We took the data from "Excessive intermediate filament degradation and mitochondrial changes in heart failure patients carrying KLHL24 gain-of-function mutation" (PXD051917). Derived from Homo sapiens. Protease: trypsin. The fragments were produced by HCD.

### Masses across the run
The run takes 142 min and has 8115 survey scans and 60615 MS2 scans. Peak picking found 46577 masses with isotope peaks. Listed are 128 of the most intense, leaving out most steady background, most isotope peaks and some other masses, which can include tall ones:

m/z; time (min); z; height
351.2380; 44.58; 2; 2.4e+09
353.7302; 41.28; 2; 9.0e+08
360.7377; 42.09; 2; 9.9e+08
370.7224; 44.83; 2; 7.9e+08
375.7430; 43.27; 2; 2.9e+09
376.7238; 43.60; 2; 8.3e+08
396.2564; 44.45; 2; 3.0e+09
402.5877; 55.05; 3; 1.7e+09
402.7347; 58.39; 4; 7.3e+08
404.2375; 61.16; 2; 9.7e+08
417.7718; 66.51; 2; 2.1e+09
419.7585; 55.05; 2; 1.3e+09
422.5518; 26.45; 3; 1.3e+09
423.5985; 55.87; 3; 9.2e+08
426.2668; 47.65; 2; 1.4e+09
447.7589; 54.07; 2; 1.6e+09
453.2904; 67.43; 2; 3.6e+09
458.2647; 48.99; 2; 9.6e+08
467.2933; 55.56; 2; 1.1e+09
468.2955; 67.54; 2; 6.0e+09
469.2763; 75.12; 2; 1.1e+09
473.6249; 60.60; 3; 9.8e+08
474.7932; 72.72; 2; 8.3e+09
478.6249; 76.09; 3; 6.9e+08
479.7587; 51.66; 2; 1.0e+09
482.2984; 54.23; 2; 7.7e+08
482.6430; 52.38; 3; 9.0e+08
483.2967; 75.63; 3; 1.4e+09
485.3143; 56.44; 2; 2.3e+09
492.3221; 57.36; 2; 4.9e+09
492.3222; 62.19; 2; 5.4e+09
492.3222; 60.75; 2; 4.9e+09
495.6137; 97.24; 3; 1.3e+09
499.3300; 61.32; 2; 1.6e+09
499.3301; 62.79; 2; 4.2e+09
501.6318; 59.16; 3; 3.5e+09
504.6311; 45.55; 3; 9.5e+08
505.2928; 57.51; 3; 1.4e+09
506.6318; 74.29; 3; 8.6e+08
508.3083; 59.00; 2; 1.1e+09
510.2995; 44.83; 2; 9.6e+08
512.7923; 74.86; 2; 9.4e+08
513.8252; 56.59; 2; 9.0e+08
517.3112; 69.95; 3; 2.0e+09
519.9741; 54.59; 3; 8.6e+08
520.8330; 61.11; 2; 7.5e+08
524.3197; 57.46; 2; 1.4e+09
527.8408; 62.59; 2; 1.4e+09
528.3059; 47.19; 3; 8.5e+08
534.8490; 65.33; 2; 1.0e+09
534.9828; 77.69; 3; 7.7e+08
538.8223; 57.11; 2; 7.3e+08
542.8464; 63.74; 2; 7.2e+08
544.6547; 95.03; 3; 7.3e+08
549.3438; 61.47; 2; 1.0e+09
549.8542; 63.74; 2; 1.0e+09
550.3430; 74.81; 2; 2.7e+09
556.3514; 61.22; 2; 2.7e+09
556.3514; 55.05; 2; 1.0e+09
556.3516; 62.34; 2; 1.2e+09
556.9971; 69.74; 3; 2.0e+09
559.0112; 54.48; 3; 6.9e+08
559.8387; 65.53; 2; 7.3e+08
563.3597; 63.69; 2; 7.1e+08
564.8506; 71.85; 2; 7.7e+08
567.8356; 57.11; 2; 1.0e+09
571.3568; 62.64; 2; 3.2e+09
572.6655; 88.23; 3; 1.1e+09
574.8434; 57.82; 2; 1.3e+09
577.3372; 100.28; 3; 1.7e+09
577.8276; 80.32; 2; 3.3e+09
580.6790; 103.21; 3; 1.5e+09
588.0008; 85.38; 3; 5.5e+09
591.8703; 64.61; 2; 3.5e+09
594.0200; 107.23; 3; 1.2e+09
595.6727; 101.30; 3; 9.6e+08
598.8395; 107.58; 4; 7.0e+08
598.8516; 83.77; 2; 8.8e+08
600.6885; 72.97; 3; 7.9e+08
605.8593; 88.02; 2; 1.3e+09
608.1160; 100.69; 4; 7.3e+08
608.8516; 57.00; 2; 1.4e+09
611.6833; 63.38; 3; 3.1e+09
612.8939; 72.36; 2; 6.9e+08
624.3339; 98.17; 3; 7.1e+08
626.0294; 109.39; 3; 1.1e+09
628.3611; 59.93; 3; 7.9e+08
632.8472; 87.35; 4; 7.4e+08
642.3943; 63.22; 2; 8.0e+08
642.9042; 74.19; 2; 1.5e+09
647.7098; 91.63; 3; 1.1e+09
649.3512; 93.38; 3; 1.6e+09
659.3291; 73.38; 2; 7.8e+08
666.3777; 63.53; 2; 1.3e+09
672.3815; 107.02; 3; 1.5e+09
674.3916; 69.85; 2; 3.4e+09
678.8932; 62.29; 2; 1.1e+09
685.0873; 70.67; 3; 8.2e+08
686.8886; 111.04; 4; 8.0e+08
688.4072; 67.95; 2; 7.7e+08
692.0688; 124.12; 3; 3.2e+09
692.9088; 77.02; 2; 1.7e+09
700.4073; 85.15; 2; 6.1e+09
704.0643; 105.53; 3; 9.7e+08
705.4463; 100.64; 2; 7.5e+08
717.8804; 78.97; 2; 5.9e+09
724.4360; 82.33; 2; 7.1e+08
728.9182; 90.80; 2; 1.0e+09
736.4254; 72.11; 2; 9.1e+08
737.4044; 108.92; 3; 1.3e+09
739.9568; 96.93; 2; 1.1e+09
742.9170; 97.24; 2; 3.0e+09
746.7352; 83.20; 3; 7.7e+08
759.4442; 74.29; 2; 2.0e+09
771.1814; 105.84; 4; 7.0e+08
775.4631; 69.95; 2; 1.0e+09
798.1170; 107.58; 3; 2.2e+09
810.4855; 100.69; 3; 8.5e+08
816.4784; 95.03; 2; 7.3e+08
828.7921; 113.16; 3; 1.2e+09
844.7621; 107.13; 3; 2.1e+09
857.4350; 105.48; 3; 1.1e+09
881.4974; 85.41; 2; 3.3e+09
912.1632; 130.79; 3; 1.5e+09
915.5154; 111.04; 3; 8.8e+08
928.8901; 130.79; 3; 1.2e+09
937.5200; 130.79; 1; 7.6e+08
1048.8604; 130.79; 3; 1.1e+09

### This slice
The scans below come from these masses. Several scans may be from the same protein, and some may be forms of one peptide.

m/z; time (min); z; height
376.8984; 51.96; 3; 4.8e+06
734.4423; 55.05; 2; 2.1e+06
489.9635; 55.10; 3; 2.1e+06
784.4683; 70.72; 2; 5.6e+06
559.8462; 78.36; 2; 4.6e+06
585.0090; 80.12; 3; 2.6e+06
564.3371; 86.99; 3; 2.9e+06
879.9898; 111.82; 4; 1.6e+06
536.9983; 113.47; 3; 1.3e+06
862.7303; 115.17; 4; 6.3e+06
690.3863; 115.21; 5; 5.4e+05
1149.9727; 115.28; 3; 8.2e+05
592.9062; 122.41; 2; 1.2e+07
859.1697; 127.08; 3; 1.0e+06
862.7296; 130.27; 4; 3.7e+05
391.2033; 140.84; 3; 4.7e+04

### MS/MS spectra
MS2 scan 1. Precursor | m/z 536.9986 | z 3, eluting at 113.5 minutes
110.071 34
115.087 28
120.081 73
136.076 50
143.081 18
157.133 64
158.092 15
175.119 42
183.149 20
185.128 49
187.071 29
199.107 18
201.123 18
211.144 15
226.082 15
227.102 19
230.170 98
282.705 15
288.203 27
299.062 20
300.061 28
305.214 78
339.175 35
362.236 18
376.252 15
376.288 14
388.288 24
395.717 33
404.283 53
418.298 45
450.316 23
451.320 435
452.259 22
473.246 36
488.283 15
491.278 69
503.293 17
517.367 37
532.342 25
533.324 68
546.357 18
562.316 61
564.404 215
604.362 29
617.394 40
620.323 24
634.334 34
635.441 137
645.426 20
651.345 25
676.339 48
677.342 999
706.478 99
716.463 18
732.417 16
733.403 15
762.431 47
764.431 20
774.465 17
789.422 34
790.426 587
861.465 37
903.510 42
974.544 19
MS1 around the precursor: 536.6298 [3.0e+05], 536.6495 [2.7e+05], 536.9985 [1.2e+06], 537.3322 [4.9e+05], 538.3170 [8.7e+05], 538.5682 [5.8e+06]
Matches:
- (tmtpro)-GEADILAALK(tmtpro) | 0.99
Source protein: Tripartite motif-containing protein 26 (TRIM26, Q12899)
Interpreted peaks: [(451.320, "y1 +K(tmtpro)"), (564.404, "y2 +L"), (282.705, "y2 2+"), (635.441, "y3 +A"), (706.478, "y4 +A"), (362.236, "b1 +(tmtpro)-G"), (491.278, "b2 +E"), (562.316, "b3 +A"), (677.342, "b4 +D"), (790.426, "b5 +I"), (903.510, "b6 +L"), (974.544, "b7 +A"), (762.431, "a5"), (115.087, "int. AA-CO"), (143.081, "int. AA"), (157.133, "int. LA-CO"), (185.128, "int. LA"), (187.071, "int. AD"), (305.214, "tag ion")]

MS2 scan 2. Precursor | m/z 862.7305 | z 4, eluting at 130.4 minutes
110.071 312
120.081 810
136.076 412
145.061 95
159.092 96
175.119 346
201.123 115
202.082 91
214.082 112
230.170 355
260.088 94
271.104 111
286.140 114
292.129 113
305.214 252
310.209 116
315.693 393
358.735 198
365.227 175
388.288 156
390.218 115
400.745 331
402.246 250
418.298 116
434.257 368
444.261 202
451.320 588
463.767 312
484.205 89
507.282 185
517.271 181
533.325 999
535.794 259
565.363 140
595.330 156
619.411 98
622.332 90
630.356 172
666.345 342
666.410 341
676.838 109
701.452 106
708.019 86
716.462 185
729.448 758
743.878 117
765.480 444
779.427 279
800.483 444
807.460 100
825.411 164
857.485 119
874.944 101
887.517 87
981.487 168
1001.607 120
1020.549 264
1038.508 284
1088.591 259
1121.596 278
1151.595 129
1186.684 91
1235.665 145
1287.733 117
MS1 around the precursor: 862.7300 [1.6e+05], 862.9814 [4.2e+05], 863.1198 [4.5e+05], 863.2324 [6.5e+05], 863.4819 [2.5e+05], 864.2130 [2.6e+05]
Matches:
- (tmtpro)-EVPVASGSGFIVSEDGLIVTNAHVVTNK(tmtpro) | 0.99
Source protein: Serine protease HTRA1 (HTRA1, Q92743)
Interpreted peaks: [(451.320, "y1 +K(tmtpro)"), (565.363, "y2 +N"), (666.410, "y3 +T"), (765.480, "y4 +V"), (1001.607, "y6 +HV"), (1186.684, "y8 +NA"), (1287.733, "y9 +T"), (434.257, "b1 +(tmtpro)-E"), (533.325, "b2 +V"), (729.448, "b4 +PV"), (800.483, "b5 +A"), (887.517, "b6 +S"), (1088.591, "b9 +GSG"), (1235.665, "b10 +F"), (701.452, "a4"), (145.061, "int. SG"), (201.123, "int. VT"), (202.082, "int. GSG"), (286.140, "int. DGL"), (292.129, "int. SGF"), (110.071, "imm H"), (120.081, "imm F"), (305.214, "tag ion")]

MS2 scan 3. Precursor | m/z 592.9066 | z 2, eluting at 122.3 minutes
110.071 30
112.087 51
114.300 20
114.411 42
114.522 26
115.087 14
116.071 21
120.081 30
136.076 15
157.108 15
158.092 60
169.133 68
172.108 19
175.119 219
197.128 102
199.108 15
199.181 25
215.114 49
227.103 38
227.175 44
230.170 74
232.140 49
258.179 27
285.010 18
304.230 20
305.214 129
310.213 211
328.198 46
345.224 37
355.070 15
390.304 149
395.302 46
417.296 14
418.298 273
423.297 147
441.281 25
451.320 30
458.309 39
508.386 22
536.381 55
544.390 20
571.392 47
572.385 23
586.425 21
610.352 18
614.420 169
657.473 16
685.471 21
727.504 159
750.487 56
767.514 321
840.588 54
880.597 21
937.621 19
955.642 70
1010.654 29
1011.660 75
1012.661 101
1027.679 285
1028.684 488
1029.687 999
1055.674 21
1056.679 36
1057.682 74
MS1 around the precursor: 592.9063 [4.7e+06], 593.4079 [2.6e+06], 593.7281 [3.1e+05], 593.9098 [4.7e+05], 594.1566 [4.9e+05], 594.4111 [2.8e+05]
Matches:
- (tmtpro)-LPVLLLGR | 0.99
Source protein: Serine protease HTRA1 (HTRA1, Q92743)
Interpreted peaks: [(175.119, "y1 +R"), (232.140, "y2 +G"), (345.224, "y3 +L"), (458.309, "y4 +L"), (571.392, "y5 +L"), (767.514, "y7 +PV"), (418.298, "b1 +(tmtpro)-L"), (614.420, "b3 +PV"), (727.504, "b4 +L"), (840.588, "b5 +L"), (157.108, "y1-H2O"), (158.092, "y1-NH3"), (215.114, "y2-NH3"), (328.198, "y3-NH3"), (441.281, "y4-NH3"), (750.487, "y7-NH3"), (390.304, "a1"), (586.425, "a3"), (310.213, "int. PVL"), (423.297, "int. PVLL"), (536.381, "int. PVLLL"), (112.087, "imm R-NH3"), (305.214, "tag ion")]

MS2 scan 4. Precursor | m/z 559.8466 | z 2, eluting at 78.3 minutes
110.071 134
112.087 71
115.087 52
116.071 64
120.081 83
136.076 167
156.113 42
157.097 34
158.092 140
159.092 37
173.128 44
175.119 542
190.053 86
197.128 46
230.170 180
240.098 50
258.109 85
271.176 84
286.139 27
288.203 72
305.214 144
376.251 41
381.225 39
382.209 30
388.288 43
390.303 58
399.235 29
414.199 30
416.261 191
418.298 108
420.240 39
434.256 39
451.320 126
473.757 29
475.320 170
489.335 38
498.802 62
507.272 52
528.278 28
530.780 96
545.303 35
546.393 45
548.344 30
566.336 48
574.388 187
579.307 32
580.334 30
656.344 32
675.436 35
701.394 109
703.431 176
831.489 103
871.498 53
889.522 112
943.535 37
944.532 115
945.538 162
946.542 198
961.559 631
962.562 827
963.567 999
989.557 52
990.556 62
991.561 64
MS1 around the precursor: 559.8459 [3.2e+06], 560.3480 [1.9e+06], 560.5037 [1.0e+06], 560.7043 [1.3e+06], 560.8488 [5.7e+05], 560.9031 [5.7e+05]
Matches:
- (tmtpro)-IGVEQIR | 0.80
- (tmtpro)-LGVEQLR | 0.15
Source protein: Mediator of RNA polymerase II transcription subunit 17 (MED17, Q9NVC6) (or a close relative)
Interpreted peaks, assuming the first: [(175.119, "y1 +R"), (288.203, "y2 +I"), (416.261, "y3 +Q"), (545.303, "y4 +E"), (701.394, "y6 +GV"), (418.298, "b1 +(tmtpro)-I"), (475.320, "b2 +G"), (574.388, "b3 +V"), (703.431, "b4 +E"), (831.489, "b5 +Q"), (158.092, "y1-NH3"), (271.176, "y2-NH3"), (399.235, "y3-NH3"), (528.278, "y4-NH3"), (390.303, "a1"), (546.393, "a3"), (675.436, "a4"), (286.139, "int. GVE"), (414.199, "int. GVEQ"), (112.087, "imm R-NH3"), (305.214, "tag ion")]

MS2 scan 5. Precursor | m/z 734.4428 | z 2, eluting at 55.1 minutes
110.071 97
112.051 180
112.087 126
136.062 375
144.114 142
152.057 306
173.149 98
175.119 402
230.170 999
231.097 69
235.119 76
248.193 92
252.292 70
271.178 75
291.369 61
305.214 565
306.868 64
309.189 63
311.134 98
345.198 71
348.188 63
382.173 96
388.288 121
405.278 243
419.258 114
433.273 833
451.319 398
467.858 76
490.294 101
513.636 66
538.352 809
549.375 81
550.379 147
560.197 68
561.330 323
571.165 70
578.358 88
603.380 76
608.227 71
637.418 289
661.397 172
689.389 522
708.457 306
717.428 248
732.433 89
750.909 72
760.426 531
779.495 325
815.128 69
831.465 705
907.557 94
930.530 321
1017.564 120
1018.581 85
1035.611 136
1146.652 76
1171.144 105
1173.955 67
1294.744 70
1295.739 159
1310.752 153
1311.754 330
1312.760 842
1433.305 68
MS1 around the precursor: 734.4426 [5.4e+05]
Matches:
- (tmtpro)-QQQAAVSK(tmtpro) | 0.99
Source protein: Syndetin (VPS50, Q96JG6)
Interpreted peaks: [(451.319, "y1 +K(tmtpro)"), (538.352, "y2 +S"), (637.418, "y3 +V"), (708.457, "y4 +A"), (779.495, "y5 +A"), (907.557, "y6 +Q"), (1035.611, "y7 +Q"), (433.273, "b1 +(tmtpro)-Q"), (561.330, "b2 +Q"), (689.389, "b3 +Q"), (760.426, "b4 +A"), (831.465, "b5 +A"), (930.530, "b6 +V"), (1017.564, "b7 +S"), (1018.581, "y7-NH3"), (405.278, "a1"), (661.397, "a3"), (732.433, "a4"), (305.214, "tag ion")]

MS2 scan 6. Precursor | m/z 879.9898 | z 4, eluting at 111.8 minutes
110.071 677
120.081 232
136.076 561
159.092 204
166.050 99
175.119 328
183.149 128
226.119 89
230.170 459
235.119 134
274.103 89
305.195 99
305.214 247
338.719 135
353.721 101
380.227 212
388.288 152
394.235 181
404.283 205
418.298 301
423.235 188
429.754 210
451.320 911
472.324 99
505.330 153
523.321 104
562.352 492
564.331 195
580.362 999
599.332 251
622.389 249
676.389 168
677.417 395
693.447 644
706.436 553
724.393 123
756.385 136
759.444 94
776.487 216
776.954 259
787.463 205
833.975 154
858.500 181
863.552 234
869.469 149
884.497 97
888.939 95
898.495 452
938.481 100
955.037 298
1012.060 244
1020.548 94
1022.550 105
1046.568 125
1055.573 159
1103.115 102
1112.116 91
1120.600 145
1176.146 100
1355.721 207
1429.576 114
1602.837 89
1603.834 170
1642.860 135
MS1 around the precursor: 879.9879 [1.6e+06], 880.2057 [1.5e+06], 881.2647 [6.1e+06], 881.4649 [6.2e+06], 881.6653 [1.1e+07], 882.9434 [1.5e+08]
Matches:
- (tmtpro)-LSGPQAFDK(tmtpro)NEINSLQSSEGLLEK(tmtpro) | 0.99
Source protein: Mediator of RNA polymerase II transcription subunit 17 (MED17, Q9NVC6)
Interpreted peaks: [(451.320, "y1 +K(tmtpro)"), (580.362, "y2 +E"), (693.447, "y3 +L"), (863.552, "y5 +GL"), (418.298, "b1 +(tmtpro)-L"), (505.330, "b2 +S"), (562.352, "b3 +G"), (787.463, "b5 +PQ"), (858.500, "b6 +A"), (1120.600, "b8 +FD"), (776.954, "b9 2+ +K(tmtpro)"), (833.975, "b10 2+ +N"), (898.495, "b11 2+ +E"), (955.037, "b12 2+ +I"), (1012.060, "b13 2+ +N"), (1055.573, "b14 2+ +S"), (1112.116, "b15 2+ +L"), (1176.146, "b16 2+ +Q"), (1046.568, "b14-H2O 2+"), (1103.115, "b15-H2O 2+"), (226.119, "int. PQ"), (274.103, "int. SEG"), (120.081, "imm F"), (305.214, "tag ion")]

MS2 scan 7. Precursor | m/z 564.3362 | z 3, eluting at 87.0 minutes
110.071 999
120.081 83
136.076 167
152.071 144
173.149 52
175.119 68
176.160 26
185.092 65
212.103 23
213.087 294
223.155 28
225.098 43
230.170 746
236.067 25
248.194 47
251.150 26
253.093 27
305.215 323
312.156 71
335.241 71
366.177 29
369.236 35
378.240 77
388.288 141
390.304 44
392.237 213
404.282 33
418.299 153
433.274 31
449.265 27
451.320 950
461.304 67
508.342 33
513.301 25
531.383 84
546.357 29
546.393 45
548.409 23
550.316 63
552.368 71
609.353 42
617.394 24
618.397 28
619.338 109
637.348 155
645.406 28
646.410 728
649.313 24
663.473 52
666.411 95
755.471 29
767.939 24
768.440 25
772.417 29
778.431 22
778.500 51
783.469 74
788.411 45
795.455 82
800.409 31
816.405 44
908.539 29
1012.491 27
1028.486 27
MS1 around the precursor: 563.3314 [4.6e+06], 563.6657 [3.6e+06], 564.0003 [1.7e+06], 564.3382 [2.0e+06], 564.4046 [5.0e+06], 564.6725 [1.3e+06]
Matches:
- (tmtpro)-LIDHLENTK(tmtpro) | 0.99
Source protein: Probable ATP-dependent RNA helicase DDX47 (DDX47, Q9H0S4)
Interpreted peaks: [(451.320, "y1 +K(tmtpro)"), (552.368, "y2 +T"), (666.411, "y3 +N"), (795.455, "y4 +E"), (908.539, "y5 +L"), (418.299, "b1 +(tmtpro)-L"), (531.383, "b2 +I"), (646.410, "b3 +D"), (783.469, "b4 +H"), (392.237, "b4 2+"), (513.301, "b6 2+ +LE"), (778.431, "y4-NH3"), (390.304, "a1"), (755.471, "a4"), (223.155, "int. HL-CO"), (225.098, "int. DH-CO"), (251.150, "int. HL"), (253.093, "int. DH"), (366.177, "int. IDH"), (110.071, "imm H"), (305.215, "tag ion")]

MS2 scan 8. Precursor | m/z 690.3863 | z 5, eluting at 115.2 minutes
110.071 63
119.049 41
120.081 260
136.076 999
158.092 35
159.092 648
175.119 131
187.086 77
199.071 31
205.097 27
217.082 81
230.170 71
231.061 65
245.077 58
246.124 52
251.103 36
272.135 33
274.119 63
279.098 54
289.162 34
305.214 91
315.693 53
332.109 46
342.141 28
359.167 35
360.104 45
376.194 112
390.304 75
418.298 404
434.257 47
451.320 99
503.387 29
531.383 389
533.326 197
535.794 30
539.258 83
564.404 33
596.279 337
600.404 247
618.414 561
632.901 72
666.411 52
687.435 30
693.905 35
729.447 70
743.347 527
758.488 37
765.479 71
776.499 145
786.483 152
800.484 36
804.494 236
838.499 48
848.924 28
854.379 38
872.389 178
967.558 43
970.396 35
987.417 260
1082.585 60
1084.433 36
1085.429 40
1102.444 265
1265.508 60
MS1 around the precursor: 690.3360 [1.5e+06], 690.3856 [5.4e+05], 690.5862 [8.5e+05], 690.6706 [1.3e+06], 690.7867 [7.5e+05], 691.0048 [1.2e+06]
The same neutral mass as scan 2, at another charge, but 15 min earlier. The peaks in common include that scan's b1, b2, b4, b5, y1, y3 and y4.
Matches:
- (tmtpro)-EVPVASGSGFIVSEDGLIVTNAHVVTNK(tmtpro) | 0.90
Source protein: Serine protease HTRA1 (HTRA1, Q92743)
Interpreted peaks: [(451.320, "y1 +K(tmtpro)"), (666.411, "y3 +TN"), (765.479, "y4 +V"), (693.905, "y10 2+"), (434.257, "b1 +(tmtpro)-E"), (533.326, "b2 +V"), (729.447, "b4 +PV"), (800.484, "b5 +A"), (110.071, "imm H"), (120.081, "imm F"), (305.214, "tag ion")]

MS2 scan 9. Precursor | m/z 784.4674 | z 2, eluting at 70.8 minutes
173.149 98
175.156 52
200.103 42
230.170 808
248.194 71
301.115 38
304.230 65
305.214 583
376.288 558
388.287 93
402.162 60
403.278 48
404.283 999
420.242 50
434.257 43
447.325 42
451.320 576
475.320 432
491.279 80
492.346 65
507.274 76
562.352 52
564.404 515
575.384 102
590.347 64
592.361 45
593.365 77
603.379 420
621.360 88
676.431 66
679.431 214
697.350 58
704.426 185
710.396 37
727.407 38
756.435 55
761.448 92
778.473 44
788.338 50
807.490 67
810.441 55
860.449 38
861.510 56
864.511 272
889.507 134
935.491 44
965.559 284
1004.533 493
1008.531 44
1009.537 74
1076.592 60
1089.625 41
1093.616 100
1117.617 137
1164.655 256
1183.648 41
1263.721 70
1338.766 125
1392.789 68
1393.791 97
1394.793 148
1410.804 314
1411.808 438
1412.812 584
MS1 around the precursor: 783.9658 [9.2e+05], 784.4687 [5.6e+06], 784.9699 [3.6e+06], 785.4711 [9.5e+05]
Matches:
- (tmtpro)-VAQTGQDLK(tmtpro) | 0.99
Source protein: Translation initiation factor eIF2B subunit alpha (EIF2B1, Q14232)
Interpreted peaks: [(451.320, "y1 +K(tmtpro)"), (564.404, "y2 +L"), (679.431, "y3 +D"), (807.490, "y4 +Q"), (864.511, "y5 +G"), (965.559, "y6 +T"), (1093.616, "y7 +Q"), (1164.655, "y8 +A"), (404.283, "b1 +(tmtpro)-V"), (475.320, "b2 +A"), (603.379, "b3 +Q"), (704.426, "b4 +T"), (761.448, "b5 +G"), (889.507, "b6 +Q"), (1004.533, "b7 +D"), (1117.617, "b8 +L"), (1076.592, "y7-NH3"), (376.288, "a1"), (447.325, "a2"), (575.384, "a3"), (676.431, "a4"), (861.510, "a6"), (1089.625, "a8"), (200.103, "int. AQ"), (301.115, "int. GQD"), (402.162, "int. TGQD"), (305.214, "tag ion")]

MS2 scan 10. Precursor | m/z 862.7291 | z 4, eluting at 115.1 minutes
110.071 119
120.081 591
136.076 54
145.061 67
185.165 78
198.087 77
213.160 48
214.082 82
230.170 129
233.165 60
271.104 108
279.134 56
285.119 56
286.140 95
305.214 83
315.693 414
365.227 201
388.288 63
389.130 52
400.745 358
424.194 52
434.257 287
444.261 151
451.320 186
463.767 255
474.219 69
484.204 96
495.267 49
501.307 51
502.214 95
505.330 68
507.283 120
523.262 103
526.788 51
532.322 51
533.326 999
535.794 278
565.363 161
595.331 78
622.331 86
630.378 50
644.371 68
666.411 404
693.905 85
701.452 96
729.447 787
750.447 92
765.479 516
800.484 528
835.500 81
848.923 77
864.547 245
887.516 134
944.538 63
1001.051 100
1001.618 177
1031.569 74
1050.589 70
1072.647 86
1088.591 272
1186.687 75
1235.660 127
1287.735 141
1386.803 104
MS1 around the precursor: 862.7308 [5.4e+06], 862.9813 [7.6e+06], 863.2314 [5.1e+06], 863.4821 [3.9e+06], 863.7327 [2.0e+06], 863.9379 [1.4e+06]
Same precursor as scan 2, but 15 min earlier. The peaks in common include scan 2's b9, b10, y1, y2, y3, y4, y8 and y9.
Matches:
- (tmtpro)-EVPVASGSGFIVSEDGLIVTNAHVVTNK(tmtpro) | 0.99
Source protein: Serine protease HTRA1 (HTRA1, Q92743)
Interpreted peaks: [(451.320, "y1 +K(tmtpro)"), (565.363, "y2 +N"), (666.411, "y3 +T"), (765.479, "y4 +V"), (864.547, "y5 +V"), (501.307, "y6 2+ +H"), (1072.647, "y7 +A"), (1186.687, "y8 +N"), (1287.735, "y9 +T"), (644.371, "y9 2+"), (1386.803, "y10 +V"), (693.905, "y10 2+"), (750.447, "y11 2+ +I"), (835.500, "y13 2+ +GL"), (1001.051, "y16 2+ +SED"), (1050.589, "y17 2+ +V"), (434.257, "b1 +(tmtpro)-E"), (533.326, "b2 +V"), (630.378, "b3 +P"), (729.447, "b4 +V"), (800.484, "b5 +A"), (887.516, "b6 +S"), (944.538, "b7 +G"), (1031.569, "b8 +S"), (1088.591, "b9 +G"), (1235.660, "b10 +F"), (505.330, "a2"), (701.452, "a4"), (145.061, "int. SG"), (185.165, "int. IV-CO"), (213.160, "int. IV"), (286.140, "int. DGL"), (389.130, "int. SEDG"), (424.194, "int. TNAH"), (110.071, "imm H"), (120.081, "imm F"), (305.214, "tag ion")]

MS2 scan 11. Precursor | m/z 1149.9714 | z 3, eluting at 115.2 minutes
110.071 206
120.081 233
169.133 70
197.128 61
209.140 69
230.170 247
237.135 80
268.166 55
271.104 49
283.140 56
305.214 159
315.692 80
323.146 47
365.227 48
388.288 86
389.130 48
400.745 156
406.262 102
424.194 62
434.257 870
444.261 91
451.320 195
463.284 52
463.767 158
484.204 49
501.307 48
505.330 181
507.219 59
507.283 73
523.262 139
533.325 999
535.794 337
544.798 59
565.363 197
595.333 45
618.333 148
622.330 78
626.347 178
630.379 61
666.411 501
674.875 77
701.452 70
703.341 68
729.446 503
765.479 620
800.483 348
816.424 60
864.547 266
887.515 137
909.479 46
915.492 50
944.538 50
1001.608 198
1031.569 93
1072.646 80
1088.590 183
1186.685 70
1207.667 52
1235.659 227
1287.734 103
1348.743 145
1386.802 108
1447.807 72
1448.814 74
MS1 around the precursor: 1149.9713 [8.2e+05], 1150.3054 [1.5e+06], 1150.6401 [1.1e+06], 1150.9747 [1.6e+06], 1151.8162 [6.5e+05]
The same neutral mass as scan 2, at another charge, but 15 min earlier. Shared peaks include that scan's b10, y1, y2, y3, y4, y6, y8 and y9.
Matches:
- (tmtpro)-EVPVASGSGFIVSEDGLIVTNAHVVTNK(tmtpro) | 0.99
Source protein: Serine protease HTRA1 (HTRA1, Q92743)
Interpreted peaks: [(451.320, "y1 +K(tmtpro)"), (565.363, "y2 +N"), (666.411, "y3 +T"), (765.479, "y4 +V"), (864.547, "y5 +V"), (1001.608, "y6 +H"), (501.307, "y6 2+"), (1072.646, "y7 +A"), (1186.685, "y8 +N"), (1287.734, "y9 +T"), (1386.802, "y10 +V"), (434.257, "b1 +(tmtpro)-E"), (533.325, "b2 +V"), (630.379, "b3 +P"), (729.446, "b4 +V"), (800.483, "b5 +A"), (887.515, "b6 +S"), (944.538, "b7 +G"), (1031.569, "b8 +S"), (1088.590, "b9 +G"), (1235.659, "b10 +F"), (1348.743, "b11 +I"), (1447.807, "b12 +V"), (406.262, "a1"), (505.330, "a2"), (701.452, "a4"), (1207.667, "a10"), (169.133, "int. VP-CO"), (197.128, "int. VP"), (209.140, "int. HV-CO"), (237.135, "int. HV"), (268.166, "int. PVA"), (323.146, "int. NAH"), (389.130, "int. SEDG"), (424.194, "int. TNAH"), (110.071, "imm H"), (120.081, "imm F"), (305.214, "tag ion"), (1448.814, "b12 iso1")]

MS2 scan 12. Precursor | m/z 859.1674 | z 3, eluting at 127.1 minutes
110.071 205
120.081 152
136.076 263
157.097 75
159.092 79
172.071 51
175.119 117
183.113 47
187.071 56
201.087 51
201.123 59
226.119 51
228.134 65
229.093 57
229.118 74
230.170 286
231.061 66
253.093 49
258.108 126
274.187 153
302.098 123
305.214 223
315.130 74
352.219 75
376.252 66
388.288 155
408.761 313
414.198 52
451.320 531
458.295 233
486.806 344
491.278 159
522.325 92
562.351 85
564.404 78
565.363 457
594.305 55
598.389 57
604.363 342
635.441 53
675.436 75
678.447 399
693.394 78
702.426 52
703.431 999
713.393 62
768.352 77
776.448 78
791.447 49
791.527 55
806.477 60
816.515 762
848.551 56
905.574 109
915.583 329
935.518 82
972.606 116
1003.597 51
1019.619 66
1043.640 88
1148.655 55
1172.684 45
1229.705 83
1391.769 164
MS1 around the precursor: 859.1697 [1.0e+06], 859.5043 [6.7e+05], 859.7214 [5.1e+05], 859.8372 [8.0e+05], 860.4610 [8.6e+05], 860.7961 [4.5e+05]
Matches:
- (tmtpro)-ADLVIVGAEGVVENGGIINK(tmtpro) | 0.99
Source protein: Translation initiation factor eIF2B subunit alpha (EIF2B1, Q14232)
Interpreted peaks: [(451.320, "y1 +K(tmtpro)"), (565.363, "y2 +N"), (678.447, "y3 +I"), (791.527, "y4 +I"), (848.551, "y5 +G"), (905.574, "y6 +G"), (1019.619, "y7 +N"), (1148.655, "y8 +E"), (376.252, "b1 +(tmtpro)-A"), (491.278, "b2 +D"), (604.363, "b3 +L"), (703.431, "b4 +V"), (816.515, "b5 +I"), (915.583, "b6 +V"), (972.606, "b7 +G"), (1043.640, "b8 +A"), (1172.684, "b9 +E"), (1229.705, "b10 +G"), (675.436, "a4"), (157.097, "int. VG"), (172.071, "int. NG"), (187.071, "int. EG"), (201.087, "int. AE"), (201.123, "int. DL-CO"), (228.134, "int. IN"), (229.093, "int. NGG"), (229.118, "int. DL"), (258.108, "int. GAE"), (315.130, "int. GAEG"), (305.214, "tag ion")]

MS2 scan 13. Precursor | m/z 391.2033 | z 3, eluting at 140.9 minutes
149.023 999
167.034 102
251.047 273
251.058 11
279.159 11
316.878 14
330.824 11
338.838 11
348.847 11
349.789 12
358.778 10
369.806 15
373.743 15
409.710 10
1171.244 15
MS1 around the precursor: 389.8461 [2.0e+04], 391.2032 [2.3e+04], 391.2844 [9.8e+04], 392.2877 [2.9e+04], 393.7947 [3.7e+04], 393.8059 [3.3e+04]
Matches: unassigned

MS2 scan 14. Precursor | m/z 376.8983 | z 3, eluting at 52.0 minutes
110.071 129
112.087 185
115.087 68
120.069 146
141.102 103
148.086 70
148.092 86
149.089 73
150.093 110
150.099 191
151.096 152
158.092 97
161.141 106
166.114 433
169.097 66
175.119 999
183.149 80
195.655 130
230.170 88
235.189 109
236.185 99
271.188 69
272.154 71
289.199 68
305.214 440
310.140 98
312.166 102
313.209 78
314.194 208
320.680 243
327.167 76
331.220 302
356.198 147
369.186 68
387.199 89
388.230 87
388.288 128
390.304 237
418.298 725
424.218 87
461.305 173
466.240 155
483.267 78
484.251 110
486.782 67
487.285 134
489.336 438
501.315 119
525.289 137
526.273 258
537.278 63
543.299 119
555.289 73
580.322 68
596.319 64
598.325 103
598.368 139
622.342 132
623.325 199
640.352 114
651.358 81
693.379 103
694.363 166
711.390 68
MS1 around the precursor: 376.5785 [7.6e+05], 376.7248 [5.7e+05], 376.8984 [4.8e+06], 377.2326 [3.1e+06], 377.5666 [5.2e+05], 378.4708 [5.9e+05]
Matches:
- (tmtpro)-IAPPDRR | 0.98
Source protein: Nuclear envelope pore membrane protein POM 121 (POM121, Q96HA1) (or a close relative)
Interpreted peaks: [(175.119, "y1 +R"), (331.220, "y2 +R"), (166.114, "y2 2+"), (543.299, "y4 +PD"), (272.154, "y4 2+"), (640.352, "y5 +P"), (320.680, "y5 2+"), (711.390, "y6 +A"), (356.198, "y6 2+"), (418.298, "b1 +(tmtpro)-I"), (489.336, "b2 +A"), (158.092, "y1-NH3"), (313.209, "y2-H2O"), (314.194, "y2-NH3"), (525.289, "y4-H2O"), (526.273, "y4-NH3"), (622.342, "y5-H2O"), (623.325, "y5-NH3"), (312.166, "y5-NH3 2+"), (693.379, "y6-H2O"), (694.363, "y6-NH3"), (390.304, "a1"), (141.102, "int. AP-CO"), (169.097, "int. AP"), (310.140, "int. PPD"), (369.186, "int. PDR"), (466.240, "int. PPDR"), (112.087, "imm R-NH3"), (305.214, "tag ion")]

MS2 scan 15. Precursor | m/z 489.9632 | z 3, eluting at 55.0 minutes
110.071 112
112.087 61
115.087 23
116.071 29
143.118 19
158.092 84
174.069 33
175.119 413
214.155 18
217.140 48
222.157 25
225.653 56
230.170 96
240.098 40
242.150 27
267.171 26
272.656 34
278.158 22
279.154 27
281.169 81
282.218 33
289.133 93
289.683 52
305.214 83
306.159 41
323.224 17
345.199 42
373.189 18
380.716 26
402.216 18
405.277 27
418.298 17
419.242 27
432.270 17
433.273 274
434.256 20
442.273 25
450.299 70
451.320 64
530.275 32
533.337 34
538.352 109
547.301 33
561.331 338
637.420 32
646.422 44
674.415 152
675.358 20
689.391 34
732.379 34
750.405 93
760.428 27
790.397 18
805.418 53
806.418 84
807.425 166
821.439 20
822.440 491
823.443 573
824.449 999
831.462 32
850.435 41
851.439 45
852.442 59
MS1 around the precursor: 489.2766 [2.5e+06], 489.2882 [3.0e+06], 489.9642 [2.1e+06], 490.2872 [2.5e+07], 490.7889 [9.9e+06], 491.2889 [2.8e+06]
The same neutral mass as scan 5, at another charge and at about the same time. Shared peaks include that scan's b1, b2, b3, b4, b5, y1, y2 and y3.
Matches:
- (tmtpro)-QQQAAVSK(tmtpro) | 0.99
Source protein: Syndetin (VPS50, Q96JG6)
Interpreted peaks: [(451.320, "y1 +K(tmtpro)"), (538.352, "y2 +S"), (637.420, "y3 +V"), (433.273, "b1 +(tmtpro)-Q"), (561.331, "b2 +Q"), (689.391, "b3 +Q"), (760.428, "b4 +A"), (831.462, "b5 +A"), (405.277, "a1"), (533.337, "a2"), (305.214, "tag ion")]

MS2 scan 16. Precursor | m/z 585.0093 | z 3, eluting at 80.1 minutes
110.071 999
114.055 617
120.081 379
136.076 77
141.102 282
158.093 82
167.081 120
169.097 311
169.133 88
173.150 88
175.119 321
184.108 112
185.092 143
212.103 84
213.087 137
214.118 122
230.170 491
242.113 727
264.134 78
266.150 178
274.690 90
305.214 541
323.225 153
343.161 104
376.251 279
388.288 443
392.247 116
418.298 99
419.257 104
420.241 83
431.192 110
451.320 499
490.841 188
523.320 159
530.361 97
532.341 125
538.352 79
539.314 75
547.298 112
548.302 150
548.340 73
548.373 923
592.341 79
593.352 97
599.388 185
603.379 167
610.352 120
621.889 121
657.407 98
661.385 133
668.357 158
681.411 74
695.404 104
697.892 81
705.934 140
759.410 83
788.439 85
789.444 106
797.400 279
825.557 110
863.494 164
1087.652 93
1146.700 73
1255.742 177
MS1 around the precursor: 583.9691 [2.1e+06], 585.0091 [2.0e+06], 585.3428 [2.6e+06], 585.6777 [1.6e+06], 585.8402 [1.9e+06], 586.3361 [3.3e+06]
Matches:
- (ac)-AQTPAFDK(tmtpro)PK(tmtpro) | 0.99
Source protein: Adenosine deaminase (ADA, P00813)
Interpreted peaks: [(451.320, "y1 +K(tmtpro)"), (548.373, "y2 +P"), (274.690, "y2 2+"), (490.841, "y3 2+ +K(tmtpro)"), (621.889, "y5 2+ +FD"), (657.407, "y6 2+ +A"), (705.934, "y7 2+ +P"), (114.055, "b1 +(ac)-A"), (242.113, "b2 +Q"), (343.161, "b3 +T"), (530.361, "y2-H2O"), (214.118, "a2"), (431.192, "int. PAFD"), (695.404, "int. FDK(tmtpro)"), (863.494, "int. PAFDK(tmtpro)"), (120.081, "imm F"), (305.214, "tag ion")]

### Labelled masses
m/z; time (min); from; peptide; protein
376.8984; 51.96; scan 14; (tmtpro)-IAPPDRR; POM121 (or a close relative)
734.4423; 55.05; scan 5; (tmtpro)-QQQAAVSK(tmtpro); VPS50
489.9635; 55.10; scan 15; (tmtpro)-QQQAAVSK(tmtpro); VPS50
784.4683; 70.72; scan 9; (tmtpro)-VAQTGQDLK(tmtpro); EIF2B1
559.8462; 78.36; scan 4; (tmtpro)-IGVEQIR (I or L uncertain); MED17 (or a close relative)
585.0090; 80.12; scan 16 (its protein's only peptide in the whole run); (ac)-AQTPAFDK(tmtpro)PK(tmtpro); ADA (rests on one peptide)
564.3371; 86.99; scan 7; (tmtpro)-LIDHLENTK(tmtpro); DDX47
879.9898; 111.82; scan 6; (tmtpro)-LSGPQAFDK(tmtpro)NEINSLQSSEGLLEK(tmtpro); MED17
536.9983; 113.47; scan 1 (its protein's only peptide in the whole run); (tmtpro)-GEADILAALK(tmtpro); TRIM26 (rests on one peptide)
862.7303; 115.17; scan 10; (tmtpro)-EVPVASGSGFIVSEDGLIVTNAHVVTNK(tmtpro); HTRA1
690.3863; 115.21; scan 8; (tmtpro)-EVPVASGSGFIVSEDGLIVTNAHVVTNK(tmtpro); HTRA1
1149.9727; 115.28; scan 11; (tmtpro)-EVPVASGSGFIVSEDGLIVTNAHVVTNK(tmtpro); HTRA1
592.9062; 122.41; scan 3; (tmtpro)-LPVLLLGR; HTRA1
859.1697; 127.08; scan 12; (tmtpro)-ADLVIVGAEGVVENGGIINK(tmtpro); EIF2B1
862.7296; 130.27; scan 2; (tmtpro)-EVPVASGSGFIVSEDGLIVTNAHVVTNK(tmtpro); HTRA1
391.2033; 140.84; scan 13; unknown; -

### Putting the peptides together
- Scans 2, 3, 8, 10 and 11: 2 peptides of Serine protease HTRA1 (HTRA1, Q92743). These scans cover residues 198-225 and 262-269 of its 480 residues.
- Scans 4 and 6: 2 peptides of Mediator of RNA polymerase II transcription subunit 17 (MED17, Q9NVC6). These scans cover residues 407-430 and 497-503 of its 651 residues. 1 of the peptides could also come from a close relative.
- Scans 9 and 12: 2 peptides of Translation initiation factor eIF2B subunit alpha (EIF2B1, Q14232). These scans cover residues 190-209 and 259-267 of its 305 residues.